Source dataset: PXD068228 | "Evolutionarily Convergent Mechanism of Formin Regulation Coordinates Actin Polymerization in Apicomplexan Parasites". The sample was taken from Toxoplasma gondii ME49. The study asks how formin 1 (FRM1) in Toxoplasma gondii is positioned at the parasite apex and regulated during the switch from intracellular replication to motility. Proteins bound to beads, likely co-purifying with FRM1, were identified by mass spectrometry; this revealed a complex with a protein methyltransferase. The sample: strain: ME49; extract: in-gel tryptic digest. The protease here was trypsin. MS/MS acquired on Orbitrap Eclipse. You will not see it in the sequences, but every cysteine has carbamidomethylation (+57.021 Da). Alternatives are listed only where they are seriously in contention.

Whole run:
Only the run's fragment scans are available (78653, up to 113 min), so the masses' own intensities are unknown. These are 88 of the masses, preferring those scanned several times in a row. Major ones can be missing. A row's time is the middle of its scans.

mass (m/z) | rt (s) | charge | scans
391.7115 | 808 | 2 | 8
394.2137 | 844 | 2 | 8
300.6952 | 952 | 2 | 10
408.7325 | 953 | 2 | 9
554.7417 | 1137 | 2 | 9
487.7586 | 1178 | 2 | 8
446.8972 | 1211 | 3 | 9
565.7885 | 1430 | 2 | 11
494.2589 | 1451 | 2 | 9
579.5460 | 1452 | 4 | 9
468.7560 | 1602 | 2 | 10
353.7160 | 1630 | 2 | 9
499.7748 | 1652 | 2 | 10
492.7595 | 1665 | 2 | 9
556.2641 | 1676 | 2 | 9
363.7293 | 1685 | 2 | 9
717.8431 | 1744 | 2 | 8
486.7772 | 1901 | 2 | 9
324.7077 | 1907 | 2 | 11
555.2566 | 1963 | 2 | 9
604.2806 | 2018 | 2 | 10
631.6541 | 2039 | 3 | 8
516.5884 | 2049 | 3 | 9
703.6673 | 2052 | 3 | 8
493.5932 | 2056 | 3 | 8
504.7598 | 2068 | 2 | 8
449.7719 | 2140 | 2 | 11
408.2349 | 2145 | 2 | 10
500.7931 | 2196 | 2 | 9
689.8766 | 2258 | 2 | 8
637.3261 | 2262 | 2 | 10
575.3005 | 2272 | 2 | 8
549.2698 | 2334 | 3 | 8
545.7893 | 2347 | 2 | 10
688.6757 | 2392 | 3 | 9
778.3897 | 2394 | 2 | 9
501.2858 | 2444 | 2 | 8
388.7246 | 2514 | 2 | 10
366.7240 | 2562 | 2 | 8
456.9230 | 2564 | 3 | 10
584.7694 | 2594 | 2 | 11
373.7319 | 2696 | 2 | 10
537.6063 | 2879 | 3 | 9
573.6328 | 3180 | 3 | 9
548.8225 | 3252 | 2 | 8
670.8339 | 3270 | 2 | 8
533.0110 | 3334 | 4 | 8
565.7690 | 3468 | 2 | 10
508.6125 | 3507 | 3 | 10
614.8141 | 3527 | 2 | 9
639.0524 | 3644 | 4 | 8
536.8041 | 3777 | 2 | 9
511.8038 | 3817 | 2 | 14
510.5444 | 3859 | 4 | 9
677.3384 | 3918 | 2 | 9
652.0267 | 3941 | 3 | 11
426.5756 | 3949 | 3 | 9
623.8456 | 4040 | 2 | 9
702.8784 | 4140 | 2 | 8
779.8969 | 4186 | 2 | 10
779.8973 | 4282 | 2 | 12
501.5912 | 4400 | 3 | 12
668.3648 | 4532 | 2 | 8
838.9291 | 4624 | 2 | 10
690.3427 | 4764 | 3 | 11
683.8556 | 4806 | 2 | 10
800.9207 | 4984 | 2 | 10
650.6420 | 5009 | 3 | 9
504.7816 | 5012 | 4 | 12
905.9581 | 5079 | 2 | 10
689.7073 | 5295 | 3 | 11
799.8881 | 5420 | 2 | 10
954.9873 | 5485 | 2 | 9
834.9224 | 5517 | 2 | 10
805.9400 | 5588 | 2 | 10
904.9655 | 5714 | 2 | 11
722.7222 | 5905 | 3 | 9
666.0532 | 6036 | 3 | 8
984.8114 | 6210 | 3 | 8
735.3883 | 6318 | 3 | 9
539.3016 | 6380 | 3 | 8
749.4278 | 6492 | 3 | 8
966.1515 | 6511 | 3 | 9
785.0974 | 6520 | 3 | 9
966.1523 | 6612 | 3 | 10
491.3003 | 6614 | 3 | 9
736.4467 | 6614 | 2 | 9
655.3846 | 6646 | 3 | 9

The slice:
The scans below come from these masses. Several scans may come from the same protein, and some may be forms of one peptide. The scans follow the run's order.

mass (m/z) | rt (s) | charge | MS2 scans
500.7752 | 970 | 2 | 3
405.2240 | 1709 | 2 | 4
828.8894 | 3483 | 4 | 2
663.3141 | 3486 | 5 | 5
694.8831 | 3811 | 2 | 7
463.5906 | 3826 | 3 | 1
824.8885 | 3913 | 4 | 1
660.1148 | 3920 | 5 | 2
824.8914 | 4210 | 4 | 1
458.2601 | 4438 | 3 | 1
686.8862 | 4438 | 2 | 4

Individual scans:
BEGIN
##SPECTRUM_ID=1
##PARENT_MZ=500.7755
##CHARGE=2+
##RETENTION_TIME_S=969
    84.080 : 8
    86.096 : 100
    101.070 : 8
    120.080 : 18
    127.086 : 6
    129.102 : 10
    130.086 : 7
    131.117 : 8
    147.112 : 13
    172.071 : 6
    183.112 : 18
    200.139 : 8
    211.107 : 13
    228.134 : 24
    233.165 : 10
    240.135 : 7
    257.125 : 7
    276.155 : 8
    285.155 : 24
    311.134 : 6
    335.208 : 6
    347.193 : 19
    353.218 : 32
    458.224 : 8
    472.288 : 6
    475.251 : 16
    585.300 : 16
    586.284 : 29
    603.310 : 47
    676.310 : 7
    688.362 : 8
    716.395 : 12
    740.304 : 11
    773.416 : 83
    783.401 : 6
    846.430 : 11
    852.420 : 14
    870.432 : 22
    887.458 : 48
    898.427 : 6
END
Ranking: {"LNGIQQAEK": "99%"}
Source protein: Uncharacterized protein (TGME49_231410, A0A125YYF7)
Assignments: [(84.08, "K-NH3 immonium"), (86.10, "L/I immonium"), (101.07, "Q immonium"), (129.10, "y1-H2O"), (130.09, "y1-NH3"), (147.11, "y1"), (172.07, "internal NG"), (200.14, "a2"), (211.11, "b2-NH3"), (228.13, "b2"), (257.13, "internal QQ"), (276.16, "y2"), (285.16, "b3"), (347.19, "y3"), (458.22, "y4-NH3"), (475.25, "y4"), (585.30, "y5-H2O"), (586.28, "y5-NH3"), (603.31, "y5"), (716.40, "y6"), (773.42, "y7"), (870.43, "y8-NH3"), (887.46, "y8")]

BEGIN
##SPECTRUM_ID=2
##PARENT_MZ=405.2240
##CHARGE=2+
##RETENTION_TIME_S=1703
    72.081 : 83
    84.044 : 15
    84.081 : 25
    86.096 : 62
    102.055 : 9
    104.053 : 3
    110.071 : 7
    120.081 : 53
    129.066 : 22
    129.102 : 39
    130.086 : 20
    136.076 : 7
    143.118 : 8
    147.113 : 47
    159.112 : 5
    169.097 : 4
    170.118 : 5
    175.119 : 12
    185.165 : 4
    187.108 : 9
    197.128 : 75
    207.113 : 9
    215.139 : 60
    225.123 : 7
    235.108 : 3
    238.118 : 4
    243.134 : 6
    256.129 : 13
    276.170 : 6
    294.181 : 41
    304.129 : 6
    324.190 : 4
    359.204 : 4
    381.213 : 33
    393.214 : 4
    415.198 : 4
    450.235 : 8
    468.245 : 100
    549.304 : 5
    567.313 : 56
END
Ranking: {"EIVSSFK": "99%"}
Source protein: Uncharacterized protein (TGME49_231410, A0A125YYF7)
Assignments: [(72.08, "V immonium"), (84.04, "E-H2O immonium"), (84.08, "K-NH3 immonium"), (86.10, "L/I immonium"), (102.06, "a1"), (120.08, "F immonium"), (129.10, "y1-H2O"), (130.09, "y1-NH3"), (147.11, "y1"), (159.11, "internal VS-CO"), (169.10, "internal VS-H2O"), (187.11, "internal VS"), (207.11, "internal SF-CO"), (215.14, "a2"), (225.12, "b2-H2O"), (235.11, "internal SF"), (243.13, "b2"), (276.17, "y2-H2O"), (294.18, "y2"), (324.19, "b3-H2O"), (381.21, "y3"), (450.24, "y4-H2O"), (468.25, "y4"), (549.30, "y5-H2O"), (567.31, "y5")]

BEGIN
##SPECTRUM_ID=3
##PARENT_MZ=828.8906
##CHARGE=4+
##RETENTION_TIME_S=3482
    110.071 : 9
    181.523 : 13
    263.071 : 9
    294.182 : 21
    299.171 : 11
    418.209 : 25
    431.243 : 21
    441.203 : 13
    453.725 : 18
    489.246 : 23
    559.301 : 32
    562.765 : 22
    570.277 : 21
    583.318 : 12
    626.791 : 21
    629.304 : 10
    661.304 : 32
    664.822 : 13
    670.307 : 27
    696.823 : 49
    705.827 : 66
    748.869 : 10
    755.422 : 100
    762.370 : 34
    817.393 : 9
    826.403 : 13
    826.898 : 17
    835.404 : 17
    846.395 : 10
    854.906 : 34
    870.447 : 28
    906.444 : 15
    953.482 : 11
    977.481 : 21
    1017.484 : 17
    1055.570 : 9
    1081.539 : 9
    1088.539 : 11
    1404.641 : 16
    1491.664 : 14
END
Ranking: {"SRPELHDAAM[+15.9949]QSAIQGLSGSDGAM[+15.9949]DPVGAHFK": "99%"}
Source protein: Uncharacterized protein (TGME49_231410, A0A125YYF7)
Assignments: [(110.07, "H immonium"), (263.07, "internal M[+15.9949]D"), (294.18, "y2"), (299.17, "internal IQG"), (418.21, "b7²⁺"), (431.24, "y3"), (453.73, "b8²⁺"), (489.25, "b9²⁺"), (559.30, "y5"), (562.77, "b10²⁺"), (570.28, "b16³⁺"), (583.32, "b5"), (626.79, "b11²⁺"), (661.30, "b12-H2O²⁺"), (670.31, "b12²⁺"), (696.82, "b13-H2O²⁺"), (705.83, "b13²⁺"), (755.42, "y7"), (762.37, "b14²⁺"), (817.39, "b7-H2O"), (826.40, "b15²⁺"), (826.90, "b15²⁺ iso1"), (835.40, "b7"), (846.40, "b16-NH3²⁺"), (854.91, "b16²⁺"), (870.45, "y8"), (906.44, "b8"), (953.48, "y9-CH4SO"), (977.48, "b9"), (1017.48, "y9"), (1081.54, "y11-CH4SO"), (1088.54, "y10"), (1404.64, "y14"), (1491.66, "y15")]

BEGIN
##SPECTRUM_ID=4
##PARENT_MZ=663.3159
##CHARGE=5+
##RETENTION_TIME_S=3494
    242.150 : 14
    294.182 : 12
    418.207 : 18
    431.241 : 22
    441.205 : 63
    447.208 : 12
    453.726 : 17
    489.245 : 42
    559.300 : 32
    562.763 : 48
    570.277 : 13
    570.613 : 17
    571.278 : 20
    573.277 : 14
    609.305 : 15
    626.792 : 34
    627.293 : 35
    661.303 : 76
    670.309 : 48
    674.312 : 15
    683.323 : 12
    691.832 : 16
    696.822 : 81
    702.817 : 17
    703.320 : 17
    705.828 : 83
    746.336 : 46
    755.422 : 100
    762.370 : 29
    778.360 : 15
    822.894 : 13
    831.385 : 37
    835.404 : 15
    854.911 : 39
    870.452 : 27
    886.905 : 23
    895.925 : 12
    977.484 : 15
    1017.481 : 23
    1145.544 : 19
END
The same neutral mass as scan 3, in a different charge state and at about the same time. Shared peaks include that scan's b16²⁺, b16³⁺, y2, y3, y5, y7, y8 and y9.
Ranking: {"SRPELHDAAM[+15.9949]QSAIQGLSGSDGAM[+15.9949]DPVGAHFK": "99%"}
Source protein: Uncharacterized protein (TGME49_231410, A0A125YYF7)
Assignments: [(242.15, "internal IQ"), (294.18, "y2"), (418.21, "b7²⁺"), (431.24, "y3"), (447.21, "b12³⁺"), (453.73, "b8²⁺"), (489.25, "b9²⁺"), (559.30, "y5"), (562.76, "b10²⁺"), (570.28, "b16³⁺"), (570.61, "b16³⁺ iso1"), (573.28, "y11²⁺"), (626.79, "b11²⁺"), (627.29, "b11²⁺ iso1"), (661.30, "b12-H2O²⁺"), (670.31, "b12²⁺"), (674.31, "y13²⁺"), (696.82, "b13-H2O²⁺"), (702.82, "y14²⁺"), (703.32, "y14²⁺ iso1"), (705.83, "b13²⁺"), (746.34, "y15²⁺"), (755.42, "y7"), (762.37, "b14²⁺"), (831.39, "y17²⁺"), (835.40, "b7"), (854.91, "b16²⁺"), (870.45, "y8"), (886.91, "y18-NH3²⁺"), (977.48, "b9"), (1017.48, "y9"), (1145.54, "y11")]

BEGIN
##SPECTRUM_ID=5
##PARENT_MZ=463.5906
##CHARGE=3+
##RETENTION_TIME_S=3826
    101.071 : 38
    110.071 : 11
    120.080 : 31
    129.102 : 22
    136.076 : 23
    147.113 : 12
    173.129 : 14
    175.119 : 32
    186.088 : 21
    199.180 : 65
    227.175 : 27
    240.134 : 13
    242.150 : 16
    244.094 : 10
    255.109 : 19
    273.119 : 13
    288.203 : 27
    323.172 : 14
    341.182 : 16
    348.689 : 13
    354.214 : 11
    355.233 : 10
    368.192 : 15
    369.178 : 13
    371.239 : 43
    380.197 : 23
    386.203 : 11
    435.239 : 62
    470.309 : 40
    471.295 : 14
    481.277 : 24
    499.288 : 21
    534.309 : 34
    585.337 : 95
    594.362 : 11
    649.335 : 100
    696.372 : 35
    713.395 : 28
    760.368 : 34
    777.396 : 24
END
Ranking: {"LIQGSLQDVM[+15.9949]IR": "99%"}
Source protein: Uncharacterized protein (TGME49_231410, A0A125YYF7)
Assignments: [(101.07, "Q immonium"), (175.12, "y1"), (186.09, "internal QG"), (199.18, "a2"), (227.18, "b2"), (242.15, "internal IQ"), (244.09, "internal QD"), (255.11, "internal QGS-H2O"), (273.12, "internal QGS"), (288.20, "y2"), (355.23, "b3"), (371.24, "y3-CH4SO"), (380.20, "y6-H2O²⁺"), (386.20, "internal IQGS"), (435.24, "y3"), (470.31, "y4-CH4SO"), (471.30, "a5"), (481.28, "b5-H2O"), (499.29, "b5"), (534.31, "y4"), (585.34, "y5-CH4SO"), (594.36, "b6-H2O"), (649.34, "y5"), (713.40, "y6-CH4SO"), (760.37, "y6-NH3"), (777.40, "y6")]

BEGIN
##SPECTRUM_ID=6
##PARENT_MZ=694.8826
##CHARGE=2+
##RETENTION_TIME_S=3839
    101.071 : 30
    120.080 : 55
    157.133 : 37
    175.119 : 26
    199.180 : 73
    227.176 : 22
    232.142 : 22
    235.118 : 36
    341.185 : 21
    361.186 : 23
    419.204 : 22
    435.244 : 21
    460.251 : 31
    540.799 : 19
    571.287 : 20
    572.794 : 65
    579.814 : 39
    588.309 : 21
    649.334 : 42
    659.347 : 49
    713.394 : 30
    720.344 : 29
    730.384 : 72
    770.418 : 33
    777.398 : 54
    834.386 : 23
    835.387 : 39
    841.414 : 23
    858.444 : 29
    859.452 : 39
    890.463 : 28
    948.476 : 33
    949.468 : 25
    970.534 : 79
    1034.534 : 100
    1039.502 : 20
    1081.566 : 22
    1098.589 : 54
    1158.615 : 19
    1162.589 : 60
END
The same neutral mass as scan 5, at another charge and at about the same time. Shared peaks include that scan's b2, y1, y3, y5 and y6.
Ranking: {"LIQGSLQDVM[+15.9949]IR": "99%"}
Source protein: Uncharacterized protein (TGME49_231410, A0A125YYF7)
Assignments: [(101.07, "Q immonium"), (175.12, "y1"), (199.18, "a2"), (227.18, "b2"), (435.24, "y3"), (572.79, "y10-H2O²⁺"), (649.33, "y5"), (713.39, "y6-CH4SO"), (777.40, "y6"), (970.53, "y9-CH4SO"), (1034.53, "y9"), (1098.59, "y10-CH4SO"), (1162.59, "y10")]
Looks chimeric with: LAPSPHPTQFFQAAQVEGR, 3+, precursor 694.35. Ions: y2 232.14, y3 361.19, y4 460.25, y5 588.31, y6 659.35, y7 730.38, y8 858.44

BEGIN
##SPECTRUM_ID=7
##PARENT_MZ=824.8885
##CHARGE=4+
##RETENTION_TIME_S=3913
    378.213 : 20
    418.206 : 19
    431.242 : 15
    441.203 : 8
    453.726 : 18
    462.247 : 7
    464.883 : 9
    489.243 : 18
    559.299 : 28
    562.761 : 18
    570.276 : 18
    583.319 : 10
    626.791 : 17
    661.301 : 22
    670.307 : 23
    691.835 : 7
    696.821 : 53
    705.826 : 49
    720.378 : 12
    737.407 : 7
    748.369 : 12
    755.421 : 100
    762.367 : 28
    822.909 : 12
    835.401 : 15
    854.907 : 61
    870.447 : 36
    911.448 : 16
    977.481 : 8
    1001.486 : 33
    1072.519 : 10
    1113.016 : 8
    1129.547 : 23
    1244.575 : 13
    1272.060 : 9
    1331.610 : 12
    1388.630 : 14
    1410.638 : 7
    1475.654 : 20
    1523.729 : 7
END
Relative to scan 3, this peptide measures about 16.01 Da lighter. The peaks in common include scan 3's b13²⁺, b14²⁺, b16²⁺, b16³⁺, y3, y5, y7 and y8. Shifted by that mass: scan 3's y9 to 1001.49, y10 to 1072.52, y14 to 1388.63, y15 to 1475.65.
Ranking: {"SRPELHDAAM[+15.9949]QSAIQGLSGSDGAMDPVGAHFK": "99%"}
Source protein: Uncharacterized protein (TGME49_231410, A0A125YYF7)
Assignments: [(378.21, "y7²⁺"), (418.21, "b7²⁺"), (431.24, "y3"), (453.73, "b8²⁺"), (462.25, "internal PVGAH"), (489.24, "b9²⁺"), (559.30, "y5"), (562.76, "b10²⁺"), (570.28, "b16³⁺"), (583.32, "b5"), (626.79, "b11²⁺"), (661.30, "b12-H2O²⁺"), (670.31, "b12²⁺"), (696.82, "b13-H2O²⁺"), (705.83, "b13²⁺"), (720.38, "b6"), (755.42, "y7"), (762.37, "b14²⁺"), (835.40, "b7"), (854.91, "b16²⁺"), (870.45, "y8"), (911.45, "b17²⁺"), (977.48, "b9"), (1001.49, "y9"), (1072.52, "y10"), (1113.02, "b22²⁺"), (1129.55, "y11"), (1244.58, "y12"), (1331.61, "y13"), (1388.63, "y14"), (1410.64, "b13"), (1475.65, "y15"), (1523.73, "b14")]

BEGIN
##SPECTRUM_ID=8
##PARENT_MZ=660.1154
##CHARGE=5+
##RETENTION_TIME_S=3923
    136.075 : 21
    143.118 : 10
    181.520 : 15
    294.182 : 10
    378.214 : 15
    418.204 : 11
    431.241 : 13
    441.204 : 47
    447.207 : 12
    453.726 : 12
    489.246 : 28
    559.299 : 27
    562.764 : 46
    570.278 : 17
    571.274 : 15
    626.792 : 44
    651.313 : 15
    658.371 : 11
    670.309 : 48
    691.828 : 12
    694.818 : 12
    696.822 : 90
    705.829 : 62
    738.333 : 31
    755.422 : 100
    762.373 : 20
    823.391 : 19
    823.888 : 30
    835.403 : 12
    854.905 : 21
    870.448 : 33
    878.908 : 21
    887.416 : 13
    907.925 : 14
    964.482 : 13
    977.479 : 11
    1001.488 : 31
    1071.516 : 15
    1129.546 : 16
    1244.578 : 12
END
The same neutral mass as scan 7, in a different charge state and at about the same time. The peaks in common include scan 7's y3, y5, y7, y7²⁺, y8, y9, y11 and y12.
Ranking: {"SRPELHDAAM[+15.9949]QSAIQGLSGSDGAMDPVGAHFK": "99%"}
Source protein: Uncharacterized protein (TGME49_231410, A0A125YYF7)
Assignments: [(294.18, "y2"), (378.21, "y7²⁺"), (418.20, "b7²⁺"), (431.24, "y3"), (447.21, "b12³⁺"), (453.73, "b8²⁺"), (489.25, "b9²⁺"), (559.30, "y5"), (562.76, "b10²⁺"), (570.28, "b16³⁺"), (626.79, "b11²⁺"), (658.37, "y6"), (670.31, "b12²⁺"), (694.82, "y14²⁺"), (696.82, "b13-H2O²⁺"), (705.83, "b13²⁺"), (738.33, "y15²⁺"), (755.42, "y7"), (762.37, "b14²⁺"), (823.39, "y17²⁺"), (823.89, "y17²⁺ iso1"), (835.40, "b7"), (854.91, "b16²⁺"), (870.45, "y8"), (878.91, "y18-NH3²⁺"), (887.42, "y18²⁺"), (977.48, "b9"), (1001.49, "y9"), (1129.55, "y11"), (1244.58, "y12")]

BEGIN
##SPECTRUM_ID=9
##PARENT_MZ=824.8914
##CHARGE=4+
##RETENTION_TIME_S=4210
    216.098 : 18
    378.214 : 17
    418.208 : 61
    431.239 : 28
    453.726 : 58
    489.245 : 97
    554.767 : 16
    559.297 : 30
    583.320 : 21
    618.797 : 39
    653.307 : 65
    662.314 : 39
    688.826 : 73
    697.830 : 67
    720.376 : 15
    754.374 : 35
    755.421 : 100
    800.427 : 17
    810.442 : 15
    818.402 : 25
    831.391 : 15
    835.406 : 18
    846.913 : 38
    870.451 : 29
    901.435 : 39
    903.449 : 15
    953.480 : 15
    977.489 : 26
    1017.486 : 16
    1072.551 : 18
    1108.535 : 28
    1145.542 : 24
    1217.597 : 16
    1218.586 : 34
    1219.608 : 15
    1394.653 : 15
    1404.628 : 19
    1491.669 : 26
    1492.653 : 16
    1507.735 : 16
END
Same neutral mass as scan 8, in a different charge state, but 5 min later. A modification may sit on another residue here, which would move the fragments between the two sites. Shared peaks include that scan's b8²⁺, b9, b9²⁺, y3, y5, y7, y7²⁺ and y8.
Ranking: {"SRPELHDAAMQSAIQGLSGSDGAM[+15.9949]DPVGAHFK": "99%"}
Source protein: Uncharacterized protein (TGME49_231410, A0A125YYF7)
Assignments: [(216.10, "internal QS"), (378.21, "y7²⁺"), (418.21, "b7²⁺"), (431.24, "y3"), (453.73, "b8²⁺"), (489.25, "b9²⁺"), (554.77, "b10²⁺"), (559.30, "y5"), (583.32, "b5"), (618.80, "b11²⁺"), (653.31, "b12-H2O²⁺"), (662.31, "b12²⁺"), (688.83, "b13-H2O²⁺"), (697.83, "b13²⁺"), (720.38, "b6"), (754.37, "b14²⁺"), (755.42, "y7"), (818.40, "b15²⁺"), (831.39, "y17²⁺"), (835.41, "b7"), (846.91, "b16²⁺"), (870.45, "y8"), (903.45, "b17²⁺"), (977.49, "b9"), (1017.49, "y9"), (1108.54, "b10"), (1145.54, "y11"), (1218.59, "b11-H2O"), (1394.65, "b13"), (1404.63, "y14"), (1491.67, "y15"), (1507.74, "b14")]

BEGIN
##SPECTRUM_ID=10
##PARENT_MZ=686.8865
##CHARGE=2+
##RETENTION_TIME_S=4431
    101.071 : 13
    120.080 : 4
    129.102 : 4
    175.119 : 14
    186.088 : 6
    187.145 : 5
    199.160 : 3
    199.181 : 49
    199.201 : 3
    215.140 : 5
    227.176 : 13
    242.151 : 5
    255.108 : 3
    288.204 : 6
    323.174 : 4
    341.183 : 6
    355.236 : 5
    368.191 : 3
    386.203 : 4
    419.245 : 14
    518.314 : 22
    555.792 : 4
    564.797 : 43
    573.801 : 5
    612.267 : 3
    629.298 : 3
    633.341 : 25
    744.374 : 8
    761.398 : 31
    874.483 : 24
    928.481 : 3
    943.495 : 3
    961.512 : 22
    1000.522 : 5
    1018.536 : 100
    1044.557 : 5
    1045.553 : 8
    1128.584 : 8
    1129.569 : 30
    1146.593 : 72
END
Against scan 5, this peptide measures about 15.99 Da lighter. The peaks in common include that scan's b2, b3, y1 and y2. Moved by the same mass: scan 5's y3 to 419.25, y4 to 518.31, y5 to 633.34, y6 to 761.40.
Ranking: {"LIQGSLQDVMIR": "99%"}
Source protein: Uncharacterized protein (TGME49_231410, A0A125YYF7)
Assignments: [(101.07, "Q immonium"), (175.12, "y1"), (186.09, "internal QG"), (199.18, "a2"), (227.18, "b2"), (242.15, "internal IQ"), (288.20, "y2"), (355.24, "b3"), (386.20, "internal IQGS"), (419.25, "y3"), (518.31, "y4"), (564.80, "y10-H2O²⁺"), (573.80, "y10²⁺"), (633.34, "y5"), (744.37, "y6-NH3"), (761.40, "y6"), (874.48, "y7"), (961.51, "y8"), (1000.52, "y9-H2O"), (1018.54, "y9"), (1128.58, "y10-H2O"), (1129.57, "y10-NH3"), (1146.59, "y10")]

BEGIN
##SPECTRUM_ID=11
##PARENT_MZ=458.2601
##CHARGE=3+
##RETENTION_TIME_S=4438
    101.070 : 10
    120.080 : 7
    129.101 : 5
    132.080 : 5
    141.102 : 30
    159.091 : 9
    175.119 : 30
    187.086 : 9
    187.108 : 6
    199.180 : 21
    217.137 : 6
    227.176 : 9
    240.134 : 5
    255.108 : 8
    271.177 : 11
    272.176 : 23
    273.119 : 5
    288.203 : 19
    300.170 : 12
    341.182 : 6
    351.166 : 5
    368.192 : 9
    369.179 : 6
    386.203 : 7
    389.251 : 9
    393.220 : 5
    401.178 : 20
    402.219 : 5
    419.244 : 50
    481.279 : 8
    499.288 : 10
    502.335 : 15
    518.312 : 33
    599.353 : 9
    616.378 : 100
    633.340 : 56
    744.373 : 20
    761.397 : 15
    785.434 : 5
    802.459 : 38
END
The same neutral mass as scan 10, in a different charge state and at about the same time. Recurring here: that scan's b2, y1, y2, y3, y4, y5 and y6.
Ranking: {"LIQGSLQDVMIR": "99%"}
Source protein: Uncharacterized protein (TGME49_231410, A0A125YYF7)
Assignments: [(101.07, "Q immonium"), (175.12, "y1"), (199.18, "a2"), (227.18, "b2"), (255.11, "internal QGS-H2O"), (271.18, "y2-NH3"), (273.12, "internal QGS"), (288.20, "y2"), (386.20, "internal IQGS"), (402.22, "y3-NH3"), (419.24, "y3"), (481.28, "b5-H2O"), (499.29, "b5"), (518.31, "y4"), (633.34, "y5"), (744.37, "y6-NH3"), (761.40, "y6")]
Looks chimeric with: LWNLTLR, 2+, precursor 458.27. Ions: b2 300.17, y3 389.25, y4 502.34, y5 616.38, y6 802.46

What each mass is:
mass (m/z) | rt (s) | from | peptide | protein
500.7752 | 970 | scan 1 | LNGIQQAEK | Uncharacterized protein (A0A125YYF7)
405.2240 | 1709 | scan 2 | EIVSSFK | Uncharacterized protein (A0A125YYF7)
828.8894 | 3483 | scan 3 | SRPELHDAAM[+15.9949]QSAIQGLSGSDGAM[+15.9949]DPVGAHFK | Uncharacterized protein (A0A125YYF7)
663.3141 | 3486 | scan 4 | SRPELHDAAM[+15.9949]QSAIQGLSGSDGAM[+15.9949]DPVGAHFK | Uncharacterized protein (A0A125YYF7)
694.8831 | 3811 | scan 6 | LIQGSLQDVM[+15.9949]IR | Uncharacterized protein (A0A125YYF7)
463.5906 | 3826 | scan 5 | LIQGSLQDVM[+15.9949]IR | Uncharacterized protein (A0A125YYF7)
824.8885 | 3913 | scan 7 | SRPELHDAAM[+15.9949]QSAIQGLSGSDGAMDPVGAHFK | Uncharacterized protein (A0A125YYF7)
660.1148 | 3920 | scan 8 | SRPELHDAAM[+15.9949]QSAIQGLSGSDGAMDPVGAHFK | Uncharacterized protein (A0A125YYF7)
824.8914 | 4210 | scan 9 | SRPELHDAAMQSAIQGLSGSDGAM[+15.9949]DPVGAHFK | Uncharacterized protein (A0A125YYF7)
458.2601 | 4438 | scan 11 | LIQGSLQDVMIR | Uncharacterized protein (A0A125YYF7)
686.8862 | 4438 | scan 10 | LIQGSLQDVMIR | Uncharacterized protein (A0A125YYF7)

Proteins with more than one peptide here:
- Scans 1, 2, 3, 4, 5, 6, 7, 8, 9, 10 and 11: 4 peptides of Uncharacterized protein (TGME49_231410, A0A125YYF7). These scans cover residues 369-396 and 401-432 of its 571 residues.